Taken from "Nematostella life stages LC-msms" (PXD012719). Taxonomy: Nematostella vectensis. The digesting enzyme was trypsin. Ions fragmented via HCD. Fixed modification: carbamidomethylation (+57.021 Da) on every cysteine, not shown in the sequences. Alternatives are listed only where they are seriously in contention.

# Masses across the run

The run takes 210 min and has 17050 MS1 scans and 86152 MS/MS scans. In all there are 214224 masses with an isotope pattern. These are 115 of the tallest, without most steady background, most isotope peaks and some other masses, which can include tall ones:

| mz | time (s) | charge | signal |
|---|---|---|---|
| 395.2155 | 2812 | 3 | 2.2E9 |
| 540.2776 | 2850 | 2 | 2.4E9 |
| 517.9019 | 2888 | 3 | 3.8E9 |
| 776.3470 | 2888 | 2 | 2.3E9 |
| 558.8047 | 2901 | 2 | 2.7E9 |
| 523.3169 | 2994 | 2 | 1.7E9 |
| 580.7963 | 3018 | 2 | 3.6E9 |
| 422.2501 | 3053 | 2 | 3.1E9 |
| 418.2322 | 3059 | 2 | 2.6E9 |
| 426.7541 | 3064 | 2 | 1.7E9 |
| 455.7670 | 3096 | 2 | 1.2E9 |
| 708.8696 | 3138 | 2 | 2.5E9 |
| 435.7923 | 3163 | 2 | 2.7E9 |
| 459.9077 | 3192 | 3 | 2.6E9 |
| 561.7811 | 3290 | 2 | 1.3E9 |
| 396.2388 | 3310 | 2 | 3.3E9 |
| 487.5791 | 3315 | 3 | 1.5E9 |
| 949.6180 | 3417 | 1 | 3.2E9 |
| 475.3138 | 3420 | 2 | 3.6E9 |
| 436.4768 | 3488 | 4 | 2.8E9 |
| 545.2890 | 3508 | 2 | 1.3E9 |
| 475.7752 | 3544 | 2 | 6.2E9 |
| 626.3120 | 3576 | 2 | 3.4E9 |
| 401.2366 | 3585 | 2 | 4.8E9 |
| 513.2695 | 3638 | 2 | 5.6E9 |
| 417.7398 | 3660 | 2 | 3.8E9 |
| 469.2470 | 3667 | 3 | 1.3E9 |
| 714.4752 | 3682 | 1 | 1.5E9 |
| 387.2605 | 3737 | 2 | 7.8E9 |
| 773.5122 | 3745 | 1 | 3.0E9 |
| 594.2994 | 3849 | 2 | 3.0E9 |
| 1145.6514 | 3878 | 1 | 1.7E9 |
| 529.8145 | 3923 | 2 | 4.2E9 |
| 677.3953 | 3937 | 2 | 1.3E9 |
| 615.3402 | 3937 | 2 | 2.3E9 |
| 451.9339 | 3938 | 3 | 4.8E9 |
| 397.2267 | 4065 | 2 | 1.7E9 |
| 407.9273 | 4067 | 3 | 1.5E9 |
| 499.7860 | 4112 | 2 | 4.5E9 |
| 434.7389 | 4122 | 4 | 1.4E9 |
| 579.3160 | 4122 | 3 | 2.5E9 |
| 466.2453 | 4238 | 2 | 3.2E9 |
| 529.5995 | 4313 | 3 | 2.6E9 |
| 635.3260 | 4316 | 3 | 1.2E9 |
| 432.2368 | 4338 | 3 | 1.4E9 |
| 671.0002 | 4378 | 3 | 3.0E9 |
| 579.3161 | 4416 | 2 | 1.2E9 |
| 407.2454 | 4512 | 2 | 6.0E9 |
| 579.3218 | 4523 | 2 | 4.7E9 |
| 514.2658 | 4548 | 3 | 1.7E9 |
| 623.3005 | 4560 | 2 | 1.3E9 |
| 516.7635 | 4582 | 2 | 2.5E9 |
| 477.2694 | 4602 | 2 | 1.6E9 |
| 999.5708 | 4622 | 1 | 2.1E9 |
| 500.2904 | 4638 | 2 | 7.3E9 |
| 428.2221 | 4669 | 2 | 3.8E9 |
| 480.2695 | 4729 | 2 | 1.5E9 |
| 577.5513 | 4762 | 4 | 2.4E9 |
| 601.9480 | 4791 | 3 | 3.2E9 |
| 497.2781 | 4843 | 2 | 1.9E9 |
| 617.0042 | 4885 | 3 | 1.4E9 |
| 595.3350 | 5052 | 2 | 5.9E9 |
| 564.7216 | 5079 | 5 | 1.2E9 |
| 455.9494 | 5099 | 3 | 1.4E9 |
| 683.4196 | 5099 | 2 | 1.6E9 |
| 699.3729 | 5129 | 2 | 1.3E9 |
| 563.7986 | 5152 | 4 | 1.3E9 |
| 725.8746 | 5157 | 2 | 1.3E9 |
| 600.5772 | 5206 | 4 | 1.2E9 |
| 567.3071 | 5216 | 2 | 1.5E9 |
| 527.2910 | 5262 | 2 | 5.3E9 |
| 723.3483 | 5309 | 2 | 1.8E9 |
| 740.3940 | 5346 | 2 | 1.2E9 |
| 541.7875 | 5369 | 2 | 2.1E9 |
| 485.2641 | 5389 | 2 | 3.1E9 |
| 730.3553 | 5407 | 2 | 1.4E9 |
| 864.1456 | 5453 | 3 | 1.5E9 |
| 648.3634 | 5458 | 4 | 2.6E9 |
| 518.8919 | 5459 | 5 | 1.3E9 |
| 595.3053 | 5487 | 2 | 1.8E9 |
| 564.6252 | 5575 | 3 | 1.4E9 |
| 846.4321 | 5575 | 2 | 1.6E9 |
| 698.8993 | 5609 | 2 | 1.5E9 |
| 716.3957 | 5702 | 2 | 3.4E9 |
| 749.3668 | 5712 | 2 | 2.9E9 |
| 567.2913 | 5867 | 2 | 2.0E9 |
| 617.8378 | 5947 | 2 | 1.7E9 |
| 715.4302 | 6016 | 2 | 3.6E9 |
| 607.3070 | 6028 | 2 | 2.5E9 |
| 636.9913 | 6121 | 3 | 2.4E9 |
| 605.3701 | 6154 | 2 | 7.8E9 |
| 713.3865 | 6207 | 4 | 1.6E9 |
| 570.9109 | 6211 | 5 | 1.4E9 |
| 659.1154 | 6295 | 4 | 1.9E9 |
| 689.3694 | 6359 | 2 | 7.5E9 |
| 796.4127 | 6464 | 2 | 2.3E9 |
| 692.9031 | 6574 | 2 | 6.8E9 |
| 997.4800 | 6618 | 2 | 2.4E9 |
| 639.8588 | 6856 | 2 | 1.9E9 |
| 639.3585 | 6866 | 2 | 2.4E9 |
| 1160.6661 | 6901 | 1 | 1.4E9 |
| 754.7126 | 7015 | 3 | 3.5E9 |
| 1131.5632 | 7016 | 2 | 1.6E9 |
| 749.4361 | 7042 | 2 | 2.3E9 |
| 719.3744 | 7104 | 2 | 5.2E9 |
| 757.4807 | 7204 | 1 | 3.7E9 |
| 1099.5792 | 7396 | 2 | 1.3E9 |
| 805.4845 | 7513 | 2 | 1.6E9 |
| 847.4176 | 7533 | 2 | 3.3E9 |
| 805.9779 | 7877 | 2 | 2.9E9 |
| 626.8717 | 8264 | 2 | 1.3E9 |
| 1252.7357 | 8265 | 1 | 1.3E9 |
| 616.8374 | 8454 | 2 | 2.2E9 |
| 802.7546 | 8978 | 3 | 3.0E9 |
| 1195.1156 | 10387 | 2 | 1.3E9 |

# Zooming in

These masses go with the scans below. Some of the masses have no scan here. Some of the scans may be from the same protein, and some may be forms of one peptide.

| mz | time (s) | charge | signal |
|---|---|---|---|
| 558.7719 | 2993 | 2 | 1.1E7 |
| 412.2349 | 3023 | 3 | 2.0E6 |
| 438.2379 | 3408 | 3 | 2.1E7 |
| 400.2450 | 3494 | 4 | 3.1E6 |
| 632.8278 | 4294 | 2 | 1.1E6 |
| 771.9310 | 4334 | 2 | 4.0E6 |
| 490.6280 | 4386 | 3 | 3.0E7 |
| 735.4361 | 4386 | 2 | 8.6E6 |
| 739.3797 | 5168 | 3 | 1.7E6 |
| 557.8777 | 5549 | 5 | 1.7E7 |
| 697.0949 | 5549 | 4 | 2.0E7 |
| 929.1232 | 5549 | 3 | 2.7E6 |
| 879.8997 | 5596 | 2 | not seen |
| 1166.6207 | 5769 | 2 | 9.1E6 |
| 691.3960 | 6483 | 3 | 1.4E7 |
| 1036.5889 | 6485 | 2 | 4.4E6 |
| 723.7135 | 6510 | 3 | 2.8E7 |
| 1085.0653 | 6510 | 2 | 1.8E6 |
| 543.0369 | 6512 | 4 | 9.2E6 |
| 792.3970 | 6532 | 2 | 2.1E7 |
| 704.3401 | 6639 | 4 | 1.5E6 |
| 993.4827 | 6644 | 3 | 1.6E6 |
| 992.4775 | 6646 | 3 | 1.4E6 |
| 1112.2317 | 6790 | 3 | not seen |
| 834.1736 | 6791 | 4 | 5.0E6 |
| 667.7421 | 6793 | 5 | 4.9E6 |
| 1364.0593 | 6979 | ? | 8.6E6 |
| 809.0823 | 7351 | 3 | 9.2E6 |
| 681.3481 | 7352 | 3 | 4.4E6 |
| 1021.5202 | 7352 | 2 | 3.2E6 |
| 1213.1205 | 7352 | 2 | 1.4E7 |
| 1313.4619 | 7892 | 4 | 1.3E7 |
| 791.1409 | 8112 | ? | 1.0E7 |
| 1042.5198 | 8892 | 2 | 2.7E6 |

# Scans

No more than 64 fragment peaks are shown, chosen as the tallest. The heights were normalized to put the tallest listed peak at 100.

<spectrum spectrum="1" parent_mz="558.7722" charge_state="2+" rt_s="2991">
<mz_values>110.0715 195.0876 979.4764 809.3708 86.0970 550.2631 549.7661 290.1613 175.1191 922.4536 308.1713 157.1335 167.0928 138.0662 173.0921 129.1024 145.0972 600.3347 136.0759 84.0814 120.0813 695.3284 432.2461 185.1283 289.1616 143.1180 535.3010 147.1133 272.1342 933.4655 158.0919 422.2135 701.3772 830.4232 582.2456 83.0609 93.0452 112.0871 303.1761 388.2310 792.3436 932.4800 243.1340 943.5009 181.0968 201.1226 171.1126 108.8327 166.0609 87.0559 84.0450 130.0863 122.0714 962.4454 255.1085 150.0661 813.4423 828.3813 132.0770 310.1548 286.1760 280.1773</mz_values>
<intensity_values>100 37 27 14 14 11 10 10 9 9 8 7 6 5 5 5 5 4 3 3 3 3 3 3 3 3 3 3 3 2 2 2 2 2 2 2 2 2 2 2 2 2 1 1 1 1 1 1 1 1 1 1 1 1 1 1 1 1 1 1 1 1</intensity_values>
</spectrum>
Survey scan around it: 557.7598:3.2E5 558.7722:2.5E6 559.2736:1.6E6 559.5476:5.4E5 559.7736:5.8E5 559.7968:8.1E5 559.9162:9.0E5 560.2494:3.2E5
Match: HGINCFVNR, 99%
From: a variant or close relative of T-complex protein 1 subunit beta (NEMVEDRAFT_v1g191440, A7SMT1)
Explained peaks: 110.0715 immonium H | 195.0876 b2+ | 979.4764 y8+ | 809.3708 y6+ | 86.0970 immonium L/I | 550.2631 precursor-NH3++ | 549.7661 precursor-H2O++ | 290.1613 b3-H2O+ | 175.1191 y1+ | 922.4536 y7+ | 308.1713 b3+ | 167.0928 a2+ | 120.0813 immonium F | 695.3284 y5+ | 289.1616 y2+ | 143.1180 internal GI-CO | 535.3010 y4+ | 272.1342 y2-NH3+ | 158.0919 y1-NH3+ | 422.2135 b4+ | 582.2456 b5+ | 112.0871 immonium R-NH3 | 388.2310 y3+ | 792.3436 y6-NH3+ | 171.1126 internal GI | 87.0559 immonium N | 962.4454 y8-NH3+ | 828.3813 b7+ | 280.1773 a3+

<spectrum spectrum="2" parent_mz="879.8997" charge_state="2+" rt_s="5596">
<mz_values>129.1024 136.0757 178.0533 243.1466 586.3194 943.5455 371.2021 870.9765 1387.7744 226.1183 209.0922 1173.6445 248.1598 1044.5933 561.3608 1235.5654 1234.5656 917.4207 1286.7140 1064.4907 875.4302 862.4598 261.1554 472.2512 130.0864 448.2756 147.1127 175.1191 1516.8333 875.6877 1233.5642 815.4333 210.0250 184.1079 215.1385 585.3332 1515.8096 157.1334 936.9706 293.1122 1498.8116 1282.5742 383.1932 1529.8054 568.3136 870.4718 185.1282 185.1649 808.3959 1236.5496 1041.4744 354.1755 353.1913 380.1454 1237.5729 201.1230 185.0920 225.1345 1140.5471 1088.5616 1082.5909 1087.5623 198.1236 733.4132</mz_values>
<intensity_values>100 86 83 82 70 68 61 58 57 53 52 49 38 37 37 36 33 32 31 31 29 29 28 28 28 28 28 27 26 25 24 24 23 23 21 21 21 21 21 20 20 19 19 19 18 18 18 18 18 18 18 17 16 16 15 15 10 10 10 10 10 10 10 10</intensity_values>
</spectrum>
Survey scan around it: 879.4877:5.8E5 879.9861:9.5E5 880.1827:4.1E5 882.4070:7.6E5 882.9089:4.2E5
Match: ALYESMFSEDPEVNK, 99%
From: Dynein regulatory complex subunit 3 (NEMVEDRAFT_v1g244599, A7SDZ3)
Explained peaks: 129.1024 y1-H2O+ | 136.0757 immonium Y | 243.1466 y2-H2O+ | 586.3194 y5+ | 917.4207 y8+ | 1064.4907 y9+ | 261.1554 y2+ | 130.0864 y1-NH3+ | 147.1127 y1+ | 157.1334 a2+ | 568.3136 y5-H2O+ | 185.1282 b2+

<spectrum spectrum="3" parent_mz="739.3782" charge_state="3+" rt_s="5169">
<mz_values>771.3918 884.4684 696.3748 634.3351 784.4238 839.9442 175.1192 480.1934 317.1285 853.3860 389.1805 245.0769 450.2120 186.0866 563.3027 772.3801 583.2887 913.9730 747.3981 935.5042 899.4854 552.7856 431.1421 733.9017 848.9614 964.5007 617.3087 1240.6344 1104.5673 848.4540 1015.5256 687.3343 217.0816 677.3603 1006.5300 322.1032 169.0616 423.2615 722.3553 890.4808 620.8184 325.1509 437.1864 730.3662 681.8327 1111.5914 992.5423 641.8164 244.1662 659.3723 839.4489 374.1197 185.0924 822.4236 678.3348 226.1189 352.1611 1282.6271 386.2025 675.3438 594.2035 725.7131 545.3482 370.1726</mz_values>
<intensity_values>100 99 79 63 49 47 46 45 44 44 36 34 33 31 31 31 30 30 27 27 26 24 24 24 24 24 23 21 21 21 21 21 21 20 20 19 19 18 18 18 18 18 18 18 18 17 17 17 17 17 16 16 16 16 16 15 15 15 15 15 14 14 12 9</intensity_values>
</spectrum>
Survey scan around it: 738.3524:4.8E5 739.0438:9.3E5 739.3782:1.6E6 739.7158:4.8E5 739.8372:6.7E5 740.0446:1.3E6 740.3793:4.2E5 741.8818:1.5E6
Match: ANTTMQTLIENIHSDEIKR as its M+2 isotope, 99%
From: Dynein regulatory complex subunit 3 (NEMVEDRAFT_v1g244599, A7SDZ3)
Explained peaks: 884.4684 y7+ | 784.4238 y13++ | 839.9442 y14-NH3++ | 175.1192 y1+ | 186.0866 b2+ | 913.9730 y15++ | 747.3981 y6+ | 733.9017 y12++ | 848.9614 y14++ 13C | 964.5007 y16++ | 1240.6344 y10+ | 848.4540 y14++ | 677.3603 y11++ | 169.0616 b2-NH3+ | 620.8184 y10++ | 730.3662 y6-NH3+ | 1111.5914 y9+ | 839.4489 y14-H2O++ | 545.3482 y4+ | 370.1726 b4-H2O+

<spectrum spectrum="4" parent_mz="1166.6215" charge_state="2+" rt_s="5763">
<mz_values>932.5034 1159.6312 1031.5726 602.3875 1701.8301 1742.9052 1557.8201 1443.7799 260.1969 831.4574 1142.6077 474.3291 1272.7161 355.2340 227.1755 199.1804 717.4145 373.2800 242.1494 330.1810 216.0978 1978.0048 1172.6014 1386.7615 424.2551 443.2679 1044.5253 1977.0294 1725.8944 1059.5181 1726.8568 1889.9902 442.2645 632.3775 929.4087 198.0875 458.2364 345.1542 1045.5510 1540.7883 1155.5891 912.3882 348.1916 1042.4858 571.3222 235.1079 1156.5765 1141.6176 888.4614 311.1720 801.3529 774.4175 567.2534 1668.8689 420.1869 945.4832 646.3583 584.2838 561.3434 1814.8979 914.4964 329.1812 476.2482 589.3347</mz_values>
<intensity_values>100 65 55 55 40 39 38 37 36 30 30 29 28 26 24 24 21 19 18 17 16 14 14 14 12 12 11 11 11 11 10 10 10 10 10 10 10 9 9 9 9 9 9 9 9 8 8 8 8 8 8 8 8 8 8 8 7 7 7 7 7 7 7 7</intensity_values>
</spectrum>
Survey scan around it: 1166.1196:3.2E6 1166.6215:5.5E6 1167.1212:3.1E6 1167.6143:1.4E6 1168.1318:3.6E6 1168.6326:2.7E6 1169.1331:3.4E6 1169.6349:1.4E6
Match: ILQSFGQNGNIQVTNDGATILK as its M+1 isotope, 90%
From: T-complex protein 1 subunit beta (NEMVEDRAFT_v1g191440, A7SMT1)
Explained peaks: 932.5034 y9+ | 1159.6312 y11+ | 1031.5726 y10+ | 602.3875 y6+ | 1742.9052 y17+ | 1557.8201 y15+ | 1443.7799 y14+ | 260.1969 y2+ | 831.4574 y8+ | 1142.6077 y11-NH3+ | 474.3291 y4+ | 1272.7161 y12+ | 355.2340 b3+ | 227.1755 b2+ | 199.1804 a2+ | 717.4145 y7+ | 373.2800 y3+ | 242.1494 internal LQ | 216.0978 internal QS | 1172.6014 b11+ | 1386.7615 y13+ | 424.2551 b4-H2O+ | 1044.5253 y20-NH3++ | 1059.5181 b10+ | 442.2645 b4+ | 198.0875 internal QS-H2O | 1540.7883 y15-NH3+ | 1155.5891 b11-NH3+ | 1042.4858 b10-NH3+ | 571.3222 b5-H2O+ | 235.1079 internal SF | 1141.6176 y11-H2O+ | 888.4614 b8+ | 311.1720 internal LQS-H2O | 774.4175 b7+ | 1668.8689 y16-NH3+ | 420.1869 internal QSFG | 945.4832 b9+ | 646.3583 b6+ | 561.3434 a5+ | 914.4964 y9-H2O+ | 329.1812 internal LQS | 476.2482 internal LQSF | 589.3347 b5+

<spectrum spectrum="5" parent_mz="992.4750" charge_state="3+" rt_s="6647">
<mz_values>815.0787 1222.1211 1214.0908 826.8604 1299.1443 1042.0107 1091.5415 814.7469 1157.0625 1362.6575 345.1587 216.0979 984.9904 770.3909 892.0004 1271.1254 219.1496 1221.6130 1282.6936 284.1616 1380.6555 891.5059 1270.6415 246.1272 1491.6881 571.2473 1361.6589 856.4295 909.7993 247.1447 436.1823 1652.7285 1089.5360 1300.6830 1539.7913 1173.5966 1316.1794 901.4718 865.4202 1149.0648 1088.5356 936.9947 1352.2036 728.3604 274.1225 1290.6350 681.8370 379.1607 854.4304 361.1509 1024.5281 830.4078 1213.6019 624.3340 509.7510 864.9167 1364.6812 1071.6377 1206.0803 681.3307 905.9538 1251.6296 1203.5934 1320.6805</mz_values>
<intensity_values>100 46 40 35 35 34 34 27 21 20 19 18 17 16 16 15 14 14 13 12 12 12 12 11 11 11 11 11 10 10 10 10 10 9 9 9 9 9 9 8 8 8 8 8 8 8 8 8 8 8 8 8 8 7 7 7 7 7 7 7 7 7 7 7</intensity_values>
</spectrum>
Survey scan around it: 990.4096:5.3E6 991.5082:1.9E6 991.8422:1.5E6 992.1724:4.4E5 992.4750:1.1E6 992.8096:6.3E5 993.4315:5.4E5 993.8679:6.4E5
Match: NTYGLNMVNGTVGDMRDLGITESYQVK, 99%
From: T-complex protein 1 subunit beta (NEMVEDRAFT_v1g191440, A7SMT1)
Explained peaks: 1214.0908 y22++ | 1299.1443 y24++ | 1042.0107 y19++ | 1091.5415 y20++ | 1157.0625 y21++ | 345.1587 internal NMV | 216.0979 b2+ | 984.9904 y18++ | 770.3909 y13++ | 1380.6555 y25++ | 1270.6415 y23++ | 856.4295 y15++ | 436.1823 b4+ | 1539.7913 y13+ | 1290.6350 y24-NH3++ | 379.1607 b3+ | 854.4304 y7+ | 361.1509 b3-H2O+ | 1024.5281 y9+ | 624.3340 y5+ | 905.9538 y16++

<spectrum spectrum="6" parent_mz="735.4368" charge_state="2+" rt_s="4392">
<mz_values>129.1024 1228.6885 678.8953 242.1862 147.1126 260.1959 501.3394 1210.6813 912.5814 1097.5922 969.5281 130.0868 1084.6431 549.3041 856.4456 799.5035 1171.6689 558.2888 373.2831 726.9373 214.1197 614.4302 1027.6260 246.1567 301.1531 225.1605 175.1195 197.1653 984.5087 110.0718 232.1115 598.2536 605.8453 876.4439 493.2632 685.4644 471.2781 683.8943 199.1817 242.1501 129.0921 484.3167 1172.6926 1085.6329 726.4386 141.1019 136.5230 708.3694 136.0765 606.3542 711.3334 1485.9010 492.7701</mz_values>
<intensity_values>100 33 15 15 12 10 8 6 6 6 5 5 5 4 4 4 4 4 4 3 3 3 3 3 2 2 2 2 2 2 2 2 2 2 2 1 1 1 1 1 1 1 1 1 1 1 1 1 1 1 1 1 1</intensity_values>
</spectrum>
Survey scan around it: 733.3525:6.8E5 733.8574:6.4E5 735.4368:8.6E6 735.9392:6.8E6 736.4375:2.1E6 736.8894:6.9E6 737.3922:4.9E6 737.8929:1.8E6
Match: LKGSGDLNAIQIIK, 99%
From: T-complex protein 1 subunit beta (NEMVEDRAFT_v1g191440, A7SMT1)
Explained peaks: 129.1024 y1-H2O+ | 1228.6885 y12+ | 678.8953 y13++ | 242.1862 b2+ | 147.1126 y1+ | 260.1959 y2+ | 501.3394 y4+ | 1210.6813 b12+ | 912.5814 y8+ | 1097.5922 b11+ | 969.5281 b10+ | 130.0868 y1-NH3+ | 1084.6431 y10+ | 549.3041 b11++ | 856.4456 b9+ | 799.5035 y7+ | 1171.6689 y11+ | 558.2888 b6+ | 373.2831 y3+ | 726.9373 precursor-NH3++ | 614.4302 y5+ | 1027.6260 y9+ | 225.1605 b2-NH3+ | 605.8453 b12++ | 685.4644 y6+ | 242.1501 internal IQ | 484.3167 y4-NH3+ | 726.4386 precursor-H2O++

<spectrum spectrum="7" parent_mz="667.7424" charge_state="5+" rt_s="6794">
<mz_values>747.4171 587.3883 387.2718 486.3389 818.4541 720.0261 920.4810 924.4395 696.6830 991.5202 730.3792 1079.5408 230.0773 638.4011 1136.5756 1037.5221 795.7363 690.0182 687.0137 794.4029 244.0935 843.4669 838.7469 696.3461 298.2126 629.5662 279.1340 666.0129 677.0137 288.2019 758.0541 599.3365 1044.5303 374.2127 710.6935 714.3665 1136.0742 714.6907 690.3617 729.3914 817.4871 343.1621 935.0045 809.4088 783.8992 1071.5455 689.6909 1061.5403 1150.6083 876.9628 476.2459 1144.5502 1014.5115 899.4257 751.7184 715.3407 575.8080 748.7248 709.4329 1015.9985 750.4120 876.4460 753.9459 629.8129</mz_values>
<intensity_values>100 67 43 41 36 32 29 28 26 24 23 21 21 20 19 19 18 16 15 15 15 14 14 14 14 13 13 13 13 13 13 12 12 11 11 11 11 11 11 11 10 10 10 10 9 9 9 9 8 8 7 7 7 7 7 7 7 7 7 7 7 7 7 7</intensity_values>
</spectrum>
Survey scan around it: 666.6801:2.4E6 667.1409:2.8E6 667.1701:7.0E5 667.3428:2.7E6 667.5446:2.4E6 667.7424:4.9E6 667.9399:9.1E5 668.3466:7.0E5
Match: KIEEVMIGEDKLIHFSGCALNEACTVVIR as its M+3 isotope, 98%
From: T-complex protein 1 subunit beta (NEMVEDRAFT_v1g191440, A7SMT1)
Explained peaks: 747.4171 y6+ | 587.3883 y5+ | 387.2718 y3+ | 486.3389 y4+ | 818.4541 y7+ | 720.0261 b19+++ | 696.6830 b18+++ 13C | 730.3792 b6+ | 1079.5408 b19++ | 1136.5756 b20++ 13C | 795.7363 b21+++ | 244.0935 internal NE | 843.4669 b7+ | 838.7469 b22+++ | 696.3461 b18+++ | 288.2019 y2+ | 599.3365 b5+ | 374.2127 y6++ | 1136.0742 b20++ | 1061.5403 y9+ | 1144.5502 b10+

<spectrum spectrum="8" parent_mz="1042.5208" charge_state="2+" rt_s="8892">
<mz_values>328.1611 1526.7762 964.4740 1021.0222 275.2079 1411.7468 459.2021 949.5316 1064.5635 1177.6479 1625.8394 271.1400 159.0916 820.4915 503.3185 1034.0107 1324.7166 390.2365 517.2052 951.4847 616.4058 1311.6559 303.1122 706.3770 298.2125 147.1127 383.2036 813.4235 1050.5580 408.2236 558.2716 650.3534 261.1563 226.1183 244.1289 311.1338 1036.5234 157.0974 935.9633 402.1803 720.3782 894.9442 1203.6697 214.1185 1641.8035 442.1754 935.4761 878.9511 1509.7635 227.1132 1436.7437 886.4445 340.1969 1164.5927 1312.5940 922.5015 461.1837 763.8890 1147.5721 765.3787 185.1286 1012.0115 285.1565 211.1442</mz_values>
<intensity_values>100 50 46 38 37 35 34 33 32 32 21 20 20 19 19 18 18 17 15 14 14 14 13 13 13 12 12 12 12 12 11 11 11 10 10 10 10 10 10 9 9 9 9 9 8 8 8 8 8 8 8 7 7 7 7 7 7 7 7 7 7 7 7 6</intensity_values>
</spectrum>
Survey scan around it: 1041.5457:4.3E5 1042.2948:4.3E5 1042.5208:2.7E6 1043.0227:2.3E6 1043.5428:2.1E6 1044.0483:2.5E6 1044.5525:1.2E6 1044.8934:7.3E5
Match: (carb)-LGGGMVDSFLDEGFLLDKK, 85%
From: T-complex protein 1 subunit beta (NEMVEDRAFT_v1g191440, A7SMT1)
Explained peaks: 328.1611 b4+ | 1526.7762 y13+ | 964.4740 y18++ | 275.2079 y2+ | 1411.7468 y12+ | 459.2021 b5+ | 949.5316 y8+ | 1064.5635 y9+ | 1177.6479 y10+ | 1625.8394 y14+ | 271.1400 b3+ | 820.4915 y7+ | 503.3185 y4+ | 1034.0107 precursor-NH3++ | 1324.7166 y11+ | 390.2365 y3+ | 616.4058 y5+ | 303.1122 internal GGGM | 706.3770 y12++ | 147.1127 y1+ | 813.4235 y14++ | 558.2716 b6+ | 244.1289 internal DK | 157.0974 b1+ | 935.9633 y17++ | 214.1185 b2+ | 878.9511 y15++ | 763.8890 y13++

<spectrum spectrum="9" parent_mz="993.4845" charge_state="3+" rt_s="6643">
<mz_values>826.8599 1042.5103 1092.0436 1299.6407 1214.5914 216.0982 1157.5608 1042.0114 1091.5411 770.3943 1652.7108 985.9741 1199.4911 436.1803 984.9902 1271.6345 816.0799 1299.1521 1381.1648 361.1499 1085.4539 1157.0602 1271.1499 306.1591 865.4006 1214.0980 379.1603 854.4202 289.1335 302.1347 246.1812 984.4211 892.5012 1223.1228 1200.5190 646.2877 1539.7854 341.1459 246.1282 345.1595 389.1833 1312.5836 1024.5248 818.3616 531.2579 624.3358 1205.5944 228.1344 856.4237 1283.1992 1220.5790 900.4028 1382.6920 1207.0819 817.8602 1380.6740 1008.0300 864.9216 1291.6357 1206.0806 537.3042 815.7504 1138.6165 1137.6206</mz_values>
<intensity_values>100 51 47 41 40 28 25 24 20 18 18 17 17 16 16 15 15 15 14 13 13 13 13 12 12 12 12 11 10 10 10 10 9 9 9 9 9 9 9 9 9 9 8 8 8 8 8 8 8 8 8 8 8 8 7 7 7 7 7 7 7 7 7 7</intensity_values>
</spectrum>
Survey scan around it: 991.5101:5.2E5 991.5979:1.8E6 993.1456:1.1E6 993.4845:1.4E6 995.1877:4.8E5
Match: NTYGLNMVNGTVGDMRDLGITESYQVK as its M+3 isotope, 70%; NTYGLNMVN(deam)GTVGDMRDLGITESYQVK as its M+2 isotope, 25%
A deamidated peptide is hard to tell from a heavier isotope of the unmodified one.
From: T-complex protein 1 subunit beta (NEMVEDRAFT_v1g191440, A7SMT1)
Explained peaks (first sequence): 1042.5103 y19++ 13C | 1092.0436 y20++ 13C | 1214.5914 y22++ 13C | 216.0982 b2+ | 1157.5608 y21++ 13C | 1042.0114 y19++ | 1091.5411 y20++ | 770.3943 y13++ | 436.1803 b4+ | 984.9902 y18++ | 1299.1521 y24++ | 1381.1648 y25++ 13C | 361.1499 b3-H2O+ | 1157.0602 y21++ | 1214.0980 y22++ | 379.1603 b3+ | 854.4202 y7+ | 246.1812 y2+ | 646.2877 b6-NH3+ | 1539.7854 y13+ | 345.1595 internal NMV | 1024.5248 y9+ | 531.2579 b5-H2O+ | 624.3358 y5+ | 1205.5944 y22-NH3++ | 856.4237 y15++ | 1380.6740 y25++ | 537.3042 y4+ | 1138.6165 y10+ 13C | 1137.6206 y10+

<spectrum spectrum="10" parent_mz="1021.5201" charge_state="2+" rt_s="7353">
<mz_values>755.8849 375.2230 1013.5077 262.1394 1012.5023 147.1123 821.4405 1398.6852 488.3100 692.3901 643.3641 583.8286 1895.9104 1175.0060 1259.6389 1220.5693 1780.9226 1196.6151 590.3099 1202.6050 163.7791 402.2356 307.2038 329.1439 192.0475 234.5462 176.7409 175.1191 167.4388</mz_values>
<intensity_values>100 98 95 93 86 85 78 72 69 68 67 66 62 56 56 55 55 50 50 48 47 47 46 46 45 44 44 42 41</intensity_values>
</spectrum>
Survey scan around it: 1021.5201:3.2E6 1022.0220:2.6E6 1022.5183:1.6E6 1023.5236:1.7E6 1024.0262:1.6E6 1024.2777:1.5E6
Match: KLGGGMVDSFLDEGFLLDK as its M+1 isotope, 90%
From: T-complex protein 1 subunit beta (NEMVEDRAFT_v1g191440, A7SMT1)
Explained peaks: 375.2230 y3+ | 262.1394 y2+ | 1012.5023 precursor-NH3++ | 147.1123 y1+ | 821.4405 y7+ | 1398.6852 y12+ | 488.3100 y4+ | 692.3901 y6+ | 643.3641 b7+ | 1895.9104 y18-NH3+ | 1196.6151 y10+ | 1202.6050 b12-H2O+

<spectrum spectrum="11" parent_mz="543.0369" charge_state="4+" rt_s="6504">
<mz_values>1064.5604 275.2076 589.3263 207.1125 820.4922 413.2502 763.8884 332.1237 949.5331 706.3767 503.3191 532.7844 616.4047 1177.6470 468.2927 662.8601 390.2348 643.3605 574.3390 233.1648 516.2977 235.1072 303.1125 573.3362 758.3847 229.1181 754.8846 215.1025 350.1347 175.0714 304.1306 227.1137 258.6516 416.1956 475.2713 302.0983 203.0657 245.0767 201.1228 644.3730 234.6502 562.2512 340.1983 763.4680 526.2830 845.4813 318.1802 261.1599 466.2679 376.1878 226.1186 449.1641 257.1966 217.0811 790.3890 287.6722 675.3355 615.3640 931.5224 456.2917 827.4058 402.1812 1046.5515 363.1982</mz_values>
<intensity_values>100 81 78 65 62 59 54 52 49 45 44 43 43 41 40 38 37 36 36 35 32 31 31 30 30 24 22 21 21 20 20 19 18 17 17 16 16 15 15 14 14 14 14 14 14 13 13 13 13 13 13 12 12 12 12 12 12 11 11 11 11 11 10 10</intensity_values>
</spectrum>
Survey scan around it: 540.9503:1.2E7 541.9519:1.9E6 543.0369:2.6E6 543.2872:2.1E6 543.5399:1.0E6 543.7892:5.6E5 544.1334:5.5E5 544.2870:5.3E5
Relative to scan 8, this peptide measures about 85.09 Da heavier. Recurring here: that scan's y4+, y5+, y7+, y8+, y9+, y10+, y12++ and y13++. Shifted by that mass: that scan's b4+ to 413.2502 (b5+ here), b6+ to 643.3605 (b7+ here).
Match: KLGGGMVDSFLDEGFLLDKK, 99%
From: T-complex protein 1 subunit beta (NEMVEDRAFT_v1g191440, A7SMT1)
Explained peaks: 1064.5604 y9+ | 275.2076 y2+ | 589.3263 y10++ | 207.1125 internal SF-CO | 820.4922 y7+ | 413.2502 b5+ | 763.8884 y13++ | 332.1237 internal DSF-H2O | 949.5331 y8+ | 706.3767 y12++ | 503.3191 y4+ | 532.7844 y9++ | 616.4047 y5+ | 1177.6470 y10+ | 662.8601 y11++ | 390.2348 y3+ | 643.3605 b7+ | 233.1648 internal FL-CO | 235.1072 internal SF | 303.1125 internal GGGM | 758.3847 b8+ | 229.1181 internal LD | 754.8846 y13-H2O++ | 215.1025 internal VD | 350.1347 internal DSF | 175.0714 internal DS-CO | 475.2713 y8++ | 302.0983 internal DEG | 203.0657 internal DS | 245.0767 internal DE | 201.1228 internal LD-CO | 763.4680 y6+ | 526.2830 b6-H2O+ | 318.1802 internal GFL | 261.1599 internal FL | 466.2679 y8-H2O++ | 376.1878 internal FLD | 449.1641 internal DEGF | 257.1966 y2-H2O+ | 217.0811 internal DE-CO | 615.3640 a7+ | 931.5224 y8-H2O+ | 827.4058 b9-H2O+ | 1046.5515 y9-H2O+

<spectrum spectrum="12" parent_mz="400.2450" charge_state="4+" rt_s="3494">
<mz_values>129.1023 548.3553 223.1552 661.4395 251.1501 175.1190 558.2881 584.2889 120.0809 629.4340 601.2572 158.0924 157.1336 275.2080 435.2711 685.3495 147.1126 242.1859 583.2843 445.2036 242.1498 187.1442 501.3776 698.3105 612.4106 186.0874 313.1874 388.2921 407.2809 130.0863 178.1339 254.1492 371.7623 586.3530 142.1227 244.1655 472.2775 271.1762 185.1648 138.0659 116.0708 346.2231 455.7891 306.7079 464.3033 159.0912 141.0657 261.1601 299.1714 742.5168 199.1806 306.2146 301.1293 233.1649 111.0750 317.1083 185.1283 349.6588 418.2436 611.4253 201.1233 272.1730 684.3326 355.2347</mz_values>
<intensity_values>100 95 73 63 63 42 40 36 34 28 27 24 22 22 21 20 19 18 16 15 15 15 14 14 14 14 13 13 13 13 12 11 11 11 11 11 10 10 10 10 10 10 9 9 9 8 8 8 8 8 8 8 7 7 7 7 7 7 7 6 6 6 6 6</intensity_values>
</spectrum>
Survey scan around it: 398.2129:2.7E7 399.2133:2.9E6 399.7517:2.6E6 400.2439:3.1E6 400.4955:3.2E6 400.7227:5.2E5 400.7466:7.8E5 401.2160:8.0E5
Relative to scan 6, the neutral mass is about 128.09 Da heavier. Shared peaks include scan 6's b2+, b6+ and y1+. Moved by the same mass: scan 6's y2+ to 388.2921 (y3+ here), y3+ to 501.3776 (y4+ here), y4+ to 629.4340 (y5+ here), y5+ to 742.5168 (y6+ here).
Match: LKGSGDLNAIQIIKK, 99%
From: T-complex protein 1 subunit beta (NEMVEDRAFT_v1g191440, A7SMT1)
Explained peaks: 129.1023 y1-H2O+ | 558.2881 b6+ | 629.4340 y5+ | 275.2080 y2+ | 147.1126 y1+ | 242.1859 b2+ | 501.3776 y4+ | 612.4106 y5-NH3+ | 388.2921 y3+ | 407.2809 y7++ | 130.0863 y1-NH3+ | 371.7623 y6++ | 455.7891 y8-NH3++ | 306.7079 y5-NH3++ | 464.3033 y8++ | 742.5168 y6+

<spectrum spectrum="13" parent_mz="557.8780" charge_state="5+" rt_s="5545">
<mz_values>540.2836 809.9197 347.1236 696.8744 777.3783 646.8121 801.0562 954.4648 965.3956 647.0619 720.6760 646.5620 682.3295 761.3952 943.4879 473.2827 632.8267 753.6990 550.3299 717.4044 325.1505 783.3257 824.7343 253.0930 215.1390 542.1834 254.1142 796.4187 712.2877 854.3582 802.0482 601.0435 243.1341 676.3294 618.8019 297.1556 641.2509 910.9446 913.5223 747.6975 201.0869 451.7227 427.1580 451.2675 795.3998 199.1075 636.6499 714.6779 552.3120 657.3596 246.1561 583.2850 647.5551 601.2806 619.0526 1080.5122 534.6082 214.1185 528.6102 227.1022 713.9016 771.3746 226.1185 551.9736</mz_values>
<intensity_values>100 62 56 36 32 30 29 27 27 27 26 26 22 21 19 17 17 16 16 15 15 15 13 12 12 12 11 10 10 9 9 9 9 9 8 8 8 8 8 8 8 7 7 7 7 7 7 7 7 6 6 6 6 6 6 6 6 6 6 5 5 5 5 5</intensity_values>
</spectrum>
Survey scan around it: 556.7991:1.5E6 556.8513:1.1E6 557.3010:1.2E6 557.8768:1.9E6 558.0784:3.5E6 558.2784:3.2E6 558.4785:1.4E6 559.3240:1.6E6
Match: ALEAAAVDHSSDPEKFREDLMNIAR, 99%
From: T-complex protein 1 subunit beta (NEMVEDRAFT_v1g191440, A7SMT1)
Explained peaks: 540.2836 y13+++ | 809.9197 y13++ | 696.8744 y11++ | 777.3783 y20+++ | 801.0562 y21+++ | 954.4648 y16++ | 720.6760 y18+++ | 682.3295 y17+++ | 761.3952 y12++ | 473.2827 y4+ | 632.8267 y10++ | 753.6990 y19+++ | 717.4044 y6+ | 824.7343 y22+++ | 253.0930 internal DH | 215.1390 internal LE-CO | 243.1341 internal LE | 910.9446 y15++ | 201.0869 internal EA | 427.1580 internal DHSS | 199.1075 internal PE-CO | 636.6499 y16+++ | 246.1561 y2+ | 1080.5122 y18++ | 214.1185 internal AAA | 227.1022 internal PE

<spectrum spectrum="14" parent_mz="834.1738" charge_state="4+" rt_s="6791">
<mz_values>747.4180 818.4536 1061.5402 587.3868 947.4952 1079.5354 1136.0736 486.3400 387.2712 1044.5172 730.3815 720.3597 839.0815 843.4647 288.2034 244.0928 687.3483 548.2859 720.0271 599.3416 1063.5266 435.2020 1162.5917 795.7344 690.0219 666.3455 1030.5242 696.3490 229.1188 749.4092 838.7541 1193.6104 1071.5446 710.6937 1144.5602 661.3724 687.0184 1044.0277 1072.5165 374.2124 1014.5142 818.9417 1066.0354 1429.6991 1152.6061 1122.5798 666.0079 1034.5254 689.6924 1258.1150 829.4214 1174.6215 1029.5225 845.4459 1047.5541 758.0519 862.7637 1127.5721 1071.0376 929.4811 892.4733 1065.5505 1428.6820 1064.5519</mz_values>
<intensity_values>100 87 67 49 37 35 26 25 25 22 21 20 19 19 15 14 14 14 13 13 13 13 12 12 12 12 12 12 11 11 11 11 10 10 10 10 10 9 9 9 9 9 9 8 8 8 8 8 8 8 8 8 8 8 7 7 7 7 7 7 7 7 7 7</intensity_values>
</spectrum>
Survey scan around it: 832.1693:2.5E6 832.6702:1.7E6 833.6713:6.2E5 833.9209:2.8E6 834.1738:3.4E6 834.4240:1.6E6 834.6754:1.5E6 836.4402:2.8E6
Match: KIEEVMIGEDKLIHFSGCALNEACTVVIR as its M+2 isotope, 99%
From: T-complex protein 1 subunit beta (NEMVEDRAFT_v1g191440, A7SMT1)
Explained peaks: 747.4180 y6+ | 818.4536 y7+ | 1061.5402 y9+ | 587.3868 y5+ | 947.4952 y8+ | 1079.5354 b19++ | 1136.0736 b20++ | 486.3400 y4+ | 387.2712 y3+ | 1044.5172 y9-NH3+ | 730.3815 b6+ | 720.3597 b19+++ 13C | 839.0815 b22+++ 13C | 843.4647 b7+ | 288.2034 y2+ | 244.0928 internal NE | 687.3483 y18+++ | 720.0271 b19+++ | 599.3416 b5+ | 795.7344 b21+++ | 1030.5242 y18++ | 696.3490 b18+++ | 229.1188 internal EV | 838.7541 b22+++ | 1144.5602 b10+ | 1044.0277 b18++ | 374.2124 y6++ | 829.4214 precursor-NH3++++ | 1174.6215 y10+ | 1029.5225 b9+ | 1127.5721 b20-NH3++ | 929.4811 y8-H2O+

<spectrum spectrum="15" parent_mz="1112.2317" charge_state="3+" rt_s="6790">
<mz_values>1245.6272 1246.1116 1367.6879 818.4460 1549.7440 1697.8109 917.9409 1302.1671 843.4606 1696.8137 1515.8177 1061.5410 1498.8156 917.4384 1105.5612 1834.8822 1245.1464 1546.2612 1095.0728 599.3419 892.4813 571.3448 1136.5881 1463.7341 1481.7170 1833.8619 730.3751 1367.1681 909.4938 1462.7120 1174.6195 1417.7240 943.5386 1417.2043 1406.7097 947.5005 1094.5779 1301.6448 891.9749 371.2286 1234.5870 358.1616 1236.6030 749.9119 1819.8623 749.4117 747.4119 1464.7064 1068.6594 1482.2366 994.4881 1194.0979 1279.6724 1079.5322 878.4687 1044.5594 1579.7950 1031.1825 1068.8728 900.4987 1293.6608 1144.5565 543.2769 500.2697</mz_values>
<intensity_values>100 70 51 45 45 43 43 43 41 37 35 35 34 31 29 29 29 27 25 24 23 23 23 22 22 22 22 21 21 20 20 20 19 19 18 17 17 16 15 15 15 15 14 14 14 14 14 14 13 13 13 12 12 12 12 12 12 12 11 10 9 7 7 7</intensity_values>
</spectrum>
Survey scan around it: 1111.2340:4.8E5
Match: KIEEVMIGEDKLIHFSGCALNEACTVVIR as its M+3 isotope, 99%
From: T-complex protein 1 subunit beta (NEMVEDRAFT_v1g191440, A7SMT1)
Explained peaks: 818.4460 y7+ | 1549.7440 y14+ | 1697.8109 y15+ 13C | 917.9409 y16++ 13C | 843.4606 b7+ | 1696.8137 y15+ | 1061.5410 y9+ | 1498.8156 b13+ | 917.4384 y16++ | 1105.5612 precursor-NH3+++ | 1095.0728 y19++ 13C | 599.3419 b5+ | 892.4813 b15++ 13C | 571.3448 a5+ | 1833.8619 y16+ | 730.3751 b6+ | 1367.1681 y24++ | 1462.7120 y13+ | 1174.6195 y10+ | 947.5005 y8+ | 1094.5779 y19++ | 1301.6448 y23++ | 891.9749 b15++ | 371.2286 b3+ | 358.1616 internal EEV | 1236.6030 y22-NH3++ | 749.9119 b13++ | 747.4119 y6+ | 1464.7064 b26-NH3++ | 1079.5322 b19++ | 900.4987 b8+ | 1144.5565 b10+ | 500.2697 b4+

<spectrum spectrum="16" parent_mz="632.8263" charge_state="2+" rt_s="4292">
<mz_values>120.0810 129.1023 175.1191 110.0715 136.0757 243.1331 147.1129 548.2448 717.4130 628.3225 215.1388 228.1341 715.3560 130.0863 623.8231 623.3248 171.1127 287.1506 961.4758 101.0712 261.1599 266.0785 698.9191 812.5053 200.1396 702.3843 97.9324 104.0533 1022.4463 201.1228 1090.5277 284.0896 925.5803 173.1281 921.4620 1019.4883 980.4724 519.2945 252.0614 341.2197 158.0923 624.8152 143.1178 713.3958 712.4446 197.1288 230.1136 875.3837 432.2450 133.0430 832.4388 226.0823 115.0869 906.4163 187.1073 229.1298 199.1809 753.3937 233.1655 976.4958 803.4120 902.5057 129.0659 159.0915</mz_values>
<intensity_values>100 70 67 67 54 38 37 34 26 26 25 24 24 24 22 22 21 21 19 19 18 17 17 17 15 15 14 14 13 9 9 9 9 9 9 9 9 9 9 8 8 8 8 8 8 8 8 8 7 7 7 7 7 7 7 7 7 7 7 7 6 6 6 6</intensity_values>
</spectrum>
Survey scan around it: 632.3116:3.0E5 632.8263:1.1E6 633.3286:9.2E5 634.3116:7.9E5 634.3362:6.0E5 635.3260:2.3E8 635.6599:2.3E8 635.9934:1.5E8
Match: FREDLMNIAR, 99%
From: T-complex protein 1 subunit beta (NEMVEDRAFT_v1g191440, A7SMT1)
Explained peaks: 120.0810 immonium F | 175.1191 y1+ | 548.2448 b4+ | 717.4130 y6+ | 623.8231 precursor-H2O++ | 287.1506 b2-NH3+ | 961.4758 y8+ | 104.0533 immonium M | 1090.5277 b9+ | 1019.4883 b8+ | 158.0923 y1-NH3+ | 832.4388 y7+ | 906.4163 b7+ | 229.1298 y2-NH3+

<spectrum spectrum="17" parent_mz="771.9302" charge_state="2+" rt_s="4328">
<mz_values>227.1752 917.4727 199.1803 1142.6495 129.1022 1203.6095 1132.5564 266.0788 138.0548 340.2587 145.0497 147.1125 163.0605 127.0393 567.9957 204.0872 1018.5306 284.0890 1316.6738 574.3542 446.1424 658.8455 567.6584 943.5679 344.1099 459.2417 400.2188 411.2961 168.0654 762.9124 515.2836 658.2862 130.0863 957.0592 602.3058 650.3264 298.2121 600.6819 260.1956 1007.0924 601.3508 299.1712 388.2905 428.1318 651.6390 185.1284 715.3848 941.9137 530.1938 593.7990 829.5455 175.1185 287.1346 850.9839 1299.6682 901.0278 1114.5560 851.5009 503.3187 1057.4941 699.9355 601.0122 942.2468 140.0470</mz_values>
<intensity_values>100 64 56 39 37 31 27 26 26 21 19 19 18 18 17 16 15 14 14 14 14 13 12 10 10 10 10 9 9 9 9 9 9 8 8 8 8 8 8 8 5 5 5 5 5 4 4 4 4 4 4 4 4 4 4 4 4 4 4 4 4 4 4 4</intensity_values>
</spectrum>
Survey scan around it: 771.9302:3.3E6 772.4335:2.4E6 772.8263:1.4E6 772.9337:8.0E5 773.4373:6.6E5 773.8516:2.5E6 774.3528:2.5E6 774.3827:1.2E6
Match: ILIANTPMDADKIK, 99%
From: T-complex protein 1 subunit beta (NEMVEDRAFT_v1g191440, A7SMT1)
Explained peaks: 227.1752 b2+ | 917.4727 y8+ | 199.1803 a2+ | 129.1022 y1-H2O+ | 1203.6095 y11+ | 1132.5564 y10+ | 340.2587 b3+ | 147.1125 y1+ | 1018.5306 y9+ | 1316.6738 y12+ | 574.3542 y5+ | 658.8455 y12++ | 459.2417 y8++ | 400.2188 internal IANT | 411.2961 b4+ | 658.2862 internal PMDADK | 130.0863 y1-NH3+ | 602.3058 y11++ | 650.3264 y12-NH3++ | 298.2121 internal LIA | 260.1956 y2+ | 299.1712 internal IAN | 388.2905 y3+ | 185.1284 internal IA | 715.3848 y13++ | 530.1938 internal PMDAD | 593.7990 y11-NH3++ | 287.1346 internal ANT | 1299.6682 y12-NH3+ | 1114.5560 y10-H2O+ | 503.3187 y4+

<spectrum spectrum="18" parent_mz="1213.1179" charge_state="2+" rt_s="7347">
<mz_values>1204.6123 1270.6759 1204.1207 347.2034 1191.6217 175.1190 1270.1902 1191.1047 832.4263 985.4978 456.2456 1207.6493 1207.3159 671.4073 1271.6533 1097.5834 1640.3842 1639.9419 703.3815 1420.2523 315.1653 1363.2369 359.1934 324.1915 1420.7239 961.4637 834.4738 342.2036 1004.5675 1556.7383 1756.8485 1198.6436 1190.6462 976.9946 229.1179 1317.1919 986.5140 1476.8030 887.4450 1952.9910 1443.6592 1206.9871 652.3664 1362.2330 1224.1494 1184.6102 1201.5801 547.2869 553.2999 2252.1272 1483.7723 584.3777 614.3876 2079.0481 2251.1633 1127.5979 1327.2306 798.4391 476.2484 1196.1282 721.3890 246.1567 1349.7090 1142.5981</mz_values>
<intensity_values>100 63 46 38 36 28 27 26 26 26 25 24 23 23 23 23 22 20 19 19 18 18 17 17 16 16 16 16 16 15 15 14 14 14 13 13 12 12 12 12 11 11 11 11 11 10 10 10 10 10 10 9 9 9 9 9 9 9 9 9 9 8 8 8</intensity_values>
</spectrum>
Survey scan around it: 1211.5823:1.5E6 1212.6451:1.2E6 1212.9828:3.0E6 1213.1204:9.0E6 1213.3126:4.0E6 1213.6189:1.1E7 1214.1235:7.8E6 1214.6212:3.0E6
Match: (ac)-VSLNPVSILNQGAEEERAETAR, 99%
From: T-complex protein 1 subunit beta (NEMVEDRAFT_v1g191440, A7SMT1)
Explained peaks: 1204.6123 precursor-NH3++ | 1204.1207 precursor-H2O++ | 347.2034 y3+ | 175.1190 y1+ | 832.4263 y7+ | 985.4978 y18++ | 456.2456 b4+ | 1207.6493 b11+ | 703.3815 y6+ | 315.1653 internal SLN | 324.1915 b3-H2O+ | 961.4637 y8+ | 834.4738 b8-H2O+ | 342.2036 b3+ | 1556.7383 y14-NH3+ | 1756.8485 y16-NH3+ | 1190.6462 b11-NH3+ | 976.9946 y18-NH3++ | 229.1179 b2+ | 887.4450 y16++ | 1952.9910 y18-NH3+ | 1443.6592 y13-NH3+ | 652.3664 b6+ | 547.2869 y5+ | 553.2999 b5+ | 2079.0481 b19+ | 2251.1633 b21+ | 476.2484 y4+ | 721.3890 b7-H2O+ | 246.1567 y2+ | 1142.5981 y21++

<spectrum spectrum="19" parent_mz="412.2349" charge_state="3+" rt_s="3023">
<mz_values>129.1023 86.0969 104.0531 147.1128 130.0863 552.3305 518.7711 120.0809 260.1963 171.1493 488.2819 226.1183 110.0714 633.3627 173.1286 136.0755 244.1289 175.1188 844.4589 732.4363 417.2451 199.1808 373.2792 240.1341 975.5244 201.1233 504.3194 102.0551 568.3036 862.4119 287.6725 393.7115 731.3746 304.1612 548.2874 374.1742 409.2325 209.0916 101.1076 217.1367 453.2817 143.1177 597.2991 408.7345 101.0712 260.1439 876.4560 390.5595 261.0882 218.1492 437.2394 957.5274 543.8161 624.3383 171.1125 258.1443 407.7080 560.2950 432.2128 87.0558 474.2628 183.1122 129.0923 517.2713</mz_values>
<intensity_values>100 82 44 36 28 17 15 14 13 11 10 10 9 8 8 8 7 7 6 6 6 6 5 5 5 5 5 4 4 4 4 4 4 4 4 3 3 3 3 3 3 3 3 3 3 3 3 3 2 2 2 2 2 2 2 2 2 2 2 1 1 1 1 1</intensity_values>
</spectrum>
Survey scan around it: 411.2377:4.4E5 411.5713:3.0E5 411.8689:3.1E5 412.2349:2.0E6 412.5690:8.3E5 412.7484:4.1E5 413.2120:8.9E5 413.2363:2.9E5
Match: MKDKVEMIIK, 99%
From: a variant or close relative of T-complex protein 1 subunit beta (NEMVEDRAFT_v1g191440, A7SMT1)
Explained peaks: 129.1023 y1-H2O+ | 86.0969 immonium L/I | 104.0531 immonium M | 147.1128 y1+ | 130.0863 y1-NH3+ | 552.3305 y9++ | 260.1963 y2+ | 488.2819 y8++ | 633.3627 y5+ | 244.1289 internal KD | 732.4363 y6+ | 373.2792 y3+ | 504.3194 y4+ | 102.0551 immonium E | 862.4119 b7+ | 731.3746 b6+ | 374.1742 internal EMI | 101.1076 immonium K | 260.1439 b2+ | 261.0882 internal EM | 957.5274 y8-H2O+ | 543.8161 y9-NH3++

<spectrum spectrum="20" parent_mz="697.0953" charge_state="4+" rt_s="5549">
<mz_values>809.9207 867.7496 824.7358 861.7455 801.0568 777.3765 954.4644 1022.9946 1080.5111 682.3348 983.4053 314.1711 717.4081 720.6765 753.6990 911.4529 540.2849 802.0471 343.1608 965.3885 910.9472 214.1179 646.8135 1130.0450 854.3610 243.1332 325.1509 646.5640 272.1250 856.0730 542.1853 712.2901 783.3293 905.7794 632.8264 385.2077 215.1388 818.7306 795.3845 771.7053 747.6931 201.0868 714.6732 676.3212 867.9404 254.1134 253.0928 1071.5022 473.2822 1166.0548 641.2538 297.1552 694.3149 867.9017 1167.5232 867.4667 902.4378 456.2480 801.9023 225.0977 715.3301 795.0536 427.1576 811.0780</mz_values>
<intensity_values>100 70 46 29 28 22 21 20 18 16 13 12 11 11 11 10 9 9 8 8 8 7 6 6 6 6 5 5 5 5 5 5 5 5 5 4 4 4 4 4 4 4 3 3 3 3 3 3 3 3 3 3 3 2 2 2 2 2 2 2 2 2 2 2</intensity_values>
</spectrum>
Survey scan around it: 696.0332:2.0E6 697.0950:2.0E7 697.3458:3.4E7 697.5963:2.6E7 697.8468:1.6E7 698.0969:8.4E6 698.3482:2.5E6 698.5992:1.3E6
Same neutral mass as scan 13, in a different charge state and at about the same time. Recurring here: scan 13's y16++, y17+++, y18++, y18+++, y19+++, y20+++, y21+++ and y22+++.
Match: ALEAAAVDHSSDPEKFREDLMNIAR, 99%
From: T-complex protein 1 subunit beta (NEMVEDRAFT_v1g191440, A7SMT1)
Explained peaks: 809.9207 y13++ | 867.7496 y23+++ | 824.7358 y22+++ | 801.0568 y21+++ | 777.3765 y20+++ | 954.4644 y16++ | 1022.9946 y17++ | 1080.5111 y18++ | 682.3348 y17+++ | 314.1711 b3+ | 717.4081 y6+ | 720.6765 y18+++ | 753.6990 y19+++ | 911.4529 y15++ 13C | 540.2849 y13+++ | 343.1608 internal EAAA | 910.9472 y15++ | 214.1179 internal AAA | 1130.0450 y19++ | 243.1332 internal LE | 272.1250 internal EAA | 632.8264 y10++ | 385.2077 b4+ | 215.1388 internal LE-CO | 771.7053 b21+++ | 201.0868 internal EA | 254.1134 internal EAA-H2O | 253.0928 internal DH | 1071.5022 y18-H2O++ | 473.2822 y4+ | 1167.5232 b12+ | 902.4378 y15-NH3++ | 456.2480 b5+ | 225.0977 internal HS | 427.1576 internal DHSS

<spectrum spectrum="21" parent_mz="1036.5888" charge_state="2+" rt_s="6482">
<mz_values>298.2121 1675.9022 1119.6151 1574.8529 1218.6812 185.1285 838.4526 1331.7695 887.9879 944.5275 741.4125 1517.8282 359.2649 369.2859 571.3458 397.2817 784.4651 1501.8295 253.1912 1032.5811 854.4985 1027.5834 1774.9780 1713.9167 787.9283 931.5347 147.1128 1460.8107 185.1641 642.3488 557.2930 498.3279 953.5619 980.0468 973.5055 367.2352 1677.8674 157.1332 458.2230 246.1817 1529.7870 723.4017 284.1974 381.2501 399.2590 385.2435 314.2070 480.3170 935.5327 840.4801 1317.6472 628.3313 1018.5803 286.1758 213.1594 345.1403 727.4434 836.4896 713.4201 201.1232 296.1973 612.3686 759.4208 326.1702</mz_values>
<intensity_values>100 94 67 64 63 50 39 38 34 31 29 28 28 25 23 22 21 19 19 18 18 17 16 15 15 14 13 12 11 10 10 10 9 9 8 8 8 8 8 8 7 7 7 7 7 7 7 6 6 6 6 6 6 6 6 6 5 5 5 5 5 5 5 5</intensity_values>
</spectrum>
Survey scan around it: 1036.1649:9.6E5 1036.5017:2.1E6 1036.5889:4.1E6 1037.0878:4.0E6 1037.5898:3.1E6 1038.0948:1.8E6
Match: LALVTGGEIVSTFGRPDLVK, 99%
From: T-complex protein 1 subunit beta (NEMVEDRAFT_v1g191440, A7SMT1)
Explained peaks: 298.2121 b3+ | 1675.9022 y16+ | 1119.6151 y10+ | 1574.8529 y15+ | 1218.6812 y11+ | 185.1285 b2+ | 838.4526 y16++ | 1331.7695 y12+ | 887.9879 y17++ | 944.5275 y18++ | 741.4125 b8+ | 1517.8282 y14+ | 359.2649 y3+ | 369.2859 a4+ | 571.3458 y5+ | 397.2817 b4+ | 784.4651 y7+ | 1501.8295 b15+ | 1032.5811 y9+ | 854.4985 b9+ | 1027.5834 precursor-H2O++ | 1774.9780 y17+ | 1713.9167 b17+ | 787.9283 y15++ | 931.5347 y8+ | 147.1128 y1+ | 1460.8107 y13+ | 185.1641 internal LV-CO | 498.3279 b5+ | 953.5619 b10+ | 980.0468 y19++ | 157.1332 a2+ | 246.1817 y2+ | 723.4017 b8-H2O+ | 284.1974 internal ALV | 385.2435 internal ALVT | 314.2070 internal LVT | 480.3170 b5-H2O+ | 935.5327 y18-H2O++ | 213.1594 internal LV | 345.1403 internal TGGE | 727.4434 y6+ | 836.4896 b9-H2O+ | 713.4201 a8+ | 201.1232 internal VT | 296.1973 internal LVT-H2O | 612.3686 b7+ | 759.4208 y14++ | 326.1702 internal PDL

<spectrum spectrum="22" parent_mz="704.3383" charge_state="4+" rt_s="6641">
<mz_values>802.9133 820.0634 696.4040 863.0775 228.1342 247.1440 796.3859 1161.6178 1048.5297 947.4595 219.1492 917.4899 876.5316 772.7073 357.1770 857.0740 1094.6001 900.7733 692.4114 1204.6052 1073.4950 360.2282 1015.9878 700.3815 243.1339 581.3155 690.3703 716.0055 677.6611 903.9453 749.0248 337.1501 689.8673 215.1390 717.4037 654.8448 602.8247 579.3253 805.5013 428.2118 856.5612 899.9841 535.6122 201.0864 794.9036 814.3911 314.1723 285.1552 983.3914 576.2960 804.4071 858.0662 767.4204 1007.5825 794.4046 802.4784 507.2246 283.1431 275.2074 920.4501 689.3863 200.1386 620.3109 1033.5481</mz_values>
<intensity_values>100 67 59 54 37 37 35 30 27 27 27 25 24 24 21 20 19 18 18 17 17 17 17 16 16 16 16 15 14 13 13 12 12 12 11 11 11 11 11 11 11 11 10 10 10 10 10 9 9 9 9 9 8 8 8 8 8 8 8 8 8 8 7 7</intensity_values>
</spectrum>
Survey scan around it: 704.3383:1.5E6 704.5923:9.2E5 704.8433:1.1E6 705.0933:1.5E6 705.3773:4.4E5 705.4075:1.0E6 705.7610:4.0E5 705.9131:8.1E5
Match: (carb)-ALEAAAVDHSSDPEKFRDDLMNIAR, 65%
From: a variant or close relative of T-complex protein 1 subunit beta (NEMVEDRAFT_v1g191440, A7SMT1), if the peptide is right
Explained peaks: 802.9133 y13++ | 820.0634 y22+++ | 863.0775 y23+++ | 228.1342 b2+ | 796.3859 y21+++ | 947.4595 y8+ | 772.7073 y20+++ | 357.1770 b3+ | 857.0740 b23+++ | 900.7733 y24+++ | 1073.4950 y18++ | 1015.9878 y17++ | 700.3815 y6-NH3+ | 243.1339 internal LE | 690.3703 y11++ 13C | 716.0055 y18+++ | 677.6611 y17+++ | 903.9453 y15++ | 749.0248 y19+++ | 689.8673 y11++ | 215.1390 internal LE-CO | 717.4037 y6+ | 428.2118 b4+ | 535.6122 y13+++ | 201.0864 internal EA | 794.9036 y13-NH3++ 13C | 314.1723 internal LEA | 794.4046 y13-NH3++ | 200.1386 a2+

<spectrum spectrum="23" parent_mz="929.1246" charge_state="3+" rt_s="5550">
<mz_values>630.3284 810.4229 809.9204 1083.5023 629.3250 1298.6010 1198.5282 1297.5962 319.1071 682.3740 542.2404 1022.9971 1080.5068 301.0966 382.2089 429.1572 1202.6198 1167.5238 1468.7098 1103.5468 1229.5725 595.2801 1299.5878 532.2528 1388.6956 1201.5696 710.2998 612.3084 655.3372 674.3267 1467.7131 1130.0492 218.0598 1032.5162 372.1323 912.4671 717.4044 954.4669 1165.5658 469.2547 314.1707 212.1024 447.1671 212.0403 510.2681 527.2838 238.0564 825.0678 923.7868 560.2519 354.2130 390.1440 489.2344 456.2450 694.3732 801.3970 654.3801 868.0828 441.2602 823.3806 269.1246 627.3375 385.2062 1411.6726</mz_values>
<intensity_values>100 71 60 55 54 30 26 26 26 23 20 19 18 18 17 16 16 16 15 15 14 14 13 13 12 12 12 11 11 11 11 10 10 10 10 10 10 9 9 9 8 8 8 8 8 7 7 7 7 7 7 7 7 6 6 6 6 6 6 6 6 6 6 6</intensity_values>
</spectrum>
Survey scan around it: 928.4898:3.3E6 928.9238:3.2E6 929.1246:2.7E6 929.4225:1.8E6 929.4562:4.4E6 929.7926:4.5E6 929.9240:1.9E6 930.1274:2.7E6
Same neutral mass as scan 20, in a different charge state and at about the same time. The peaks in common include that scan's b5+, b12+, y6+, y13++, y16++, y17++, y18++ and y19++.
Match: ALEAAAVDHSSDPEKFREDLMNIAR, 90%
From: T-complex protein 1 subunit beta (NEMVEDRAFT_v1g191440, A7SMT1)
Explained peaks: 810.4229 y13++ 13C | 809.9204 y13++ | 1297.5962 b24-NH3++ | 1022.9971 y17++ | 1080.5068 y18++ | 1167.5238 b12+ | 1130.0492 y19++ | 717.4044 y6+ | 954.4669 y16++ | 1165.5658 y20++ | 314.1707 b3+ | 527.2838 b6+ | 456.2450 b5+ | 801.3970 y13-NH3++ | 385.2062 b4+

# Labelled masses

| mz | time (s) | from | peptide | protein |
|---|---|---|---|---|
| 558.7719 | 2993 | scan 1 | HGINCFVNR | a variant or close relative of T-complex protein 1 subunit beta (A7SMT1) |
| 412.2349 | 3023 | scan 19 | MKDKVEMIIK | a variant or close relative of T-complex protein 1 subunit beta (A7SMT1) |
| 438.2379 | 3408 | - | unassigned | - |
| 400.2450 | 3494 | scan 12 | LKGSGDLNAIQIIKK | T-complex protein 1 subunit beta (A7SMT1) |
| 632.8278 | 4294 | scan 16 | FREDLMNIAR | T-complex protein 1 subunit beta (A7SMT1) |
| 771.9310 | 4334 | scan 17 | ILIANTPMDADKIK | T-complex protein 1 subunit beta (A7SMT1) |
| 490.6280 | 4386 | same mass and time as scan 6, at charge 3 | LKGSGDLNAIQIIK | T-complex protein 1 subunit beta (A7SMT1) |
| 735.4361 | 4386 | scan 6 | LKGSGDLNAIQIIK | T-complex protein 1 subunit beta (A7SMT1) |
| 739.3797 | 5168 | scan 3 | ANTTMQTLIENIHSDEIKR as its M+2 isotope | Dynein regulatory complex subunit 3 (A7SDZ3) |
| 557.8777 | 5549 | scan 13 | ALEAAAVDHSSDPEKFREDLMNIAR | T-complex protein 1 subunit beta (A7SMT1) |
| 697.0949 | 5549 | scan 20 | ALEAAAVDHSSDPEKFREDLMNIAR | T-complex protein 1 subunit beta (A7SMT1) |
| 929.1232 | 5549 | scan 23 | ALEAAAVDHSSDPEKFREDLMNIAR | T-complex protein 1 subunit beta (A7SMT1) |
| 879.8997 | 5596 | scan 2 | ALYESMFSEDPEVNK | Dynein regulatory complex subunit 3 (A7SDZ3) |
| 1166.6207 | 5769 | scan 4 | ILQSFGQNGNIQVTNDGATILK as its M+1 isotope | T-complex protein 1 subunit beta (A7SMT1) |
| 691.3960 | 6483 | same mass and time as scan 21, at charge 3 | LALVTGGEIVSTFGRPDLVK | T-complex protein 1 subunit beta (A7SMT1) |
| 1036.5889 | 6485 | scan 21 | LALVTGGEIVSTFGRPDLVK | T-complex protein 1 subunit beta (A7SMT1) |
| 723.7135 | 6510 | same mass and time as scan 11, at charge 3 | KLGGGMVDSFLDEGFLLDKK | T-complex protein 1 subunit beta (A7SMT1) |
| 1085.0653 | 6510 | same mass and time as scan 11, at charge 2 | KLGGGMVDSFLDEGFLLDKK | T-complex protein 1 subunit beta (A7SMT1) |
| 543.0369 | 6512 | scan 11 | KLGGGMVDSFLDEGFLLDKK | T-complex protein 1 subunit beta (A7SMT1) |
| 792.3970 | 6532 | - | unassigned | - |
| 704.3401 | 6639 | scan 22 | (carb)-ALEAAAVDHSSDPEKFRDDLMNIAR (uncertain) | a variant or close relative of T-complex protein 1 subunit beta (A7SMT1), if the peptide is right |
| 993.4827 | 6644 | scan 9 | NTYGLNMVNGTVGDMRDLGITESYQVK as its M+3 isotope (uncertain) | T-complex protein 1 subunit beta (A7SMT1) |
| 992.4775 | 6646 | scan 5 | NTYGLNMVNGTVGDMRDLGITESYQVK | T-complex protein 1 subunit beta (A7SMT1) |
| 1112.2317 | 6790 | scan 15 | KIEEVMIGEDKLIHFSGCALNEACTVVIR as its M+3 isotope | T-complex protein 1 subunit beta (A7SMT1) |
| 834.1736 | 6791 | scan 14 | KIEEVMIGEDKLIHFSGCALNEACTVVIR as its M+2 isotope | T-complex protein 1 subunit beta (A7SMT1) |
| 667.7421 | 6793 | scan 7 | KIEEVMIGEDKLIHFSGCALNEACTVVIR as its M+3 isotope | T-complex protein 1 subunit beta (A7SMT1) |
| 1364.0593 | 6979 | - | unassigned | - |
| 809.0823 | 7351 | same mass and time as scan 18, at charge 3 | (ac)-VSLNPVSILNQGAEEERAETAR | T-complex protein 1 subunit beta (A7SMT1) |
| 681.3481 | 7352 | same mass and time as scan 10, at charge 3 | KLGGGMVDSFLDEGFLLDK as its M+1 isotope | T-complex protein 1 subunit beta (A7SMT1) |
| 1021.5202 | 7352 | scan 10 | KLGGGMVDSFLDEGFLLDK as its M+1 isotope | T-complex protein 1 subunit beta (A7SMT1) |
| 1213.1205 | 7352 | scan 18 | (ac)-VSLNPVSILNQGAEEERAETAR | T-complex protein 1 subunit beta (A7SMT1) |
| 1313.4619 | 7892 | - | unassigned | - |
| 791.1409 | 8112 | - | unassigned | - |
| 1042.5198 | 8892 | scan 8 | (carb)-LGGGMVDSFLDEGFLLDKK | T-complex protein 1 subunit beta (A7SMT1) |

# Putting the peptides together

- Scans 1, 4, 5, 6, 7, 8, 9, 10, 11, 12, 13, 14, 15, 16, 17, 18, 19, 20, 21 and 23: 15 peptides of T-complex protein 1 subunit beta (NEMVEDRAFT_v1g191440, A7SMT1) or of its close relatives. Scan 22 may belong here too.
- Scans 2 and 3: 2 peptides of Dynein regulatory complex subunit 3 (NEMVEDRAFT_v1g244599, A7SDZ3). These scans cover residues 248-262 and 427-445 of its 473 residues.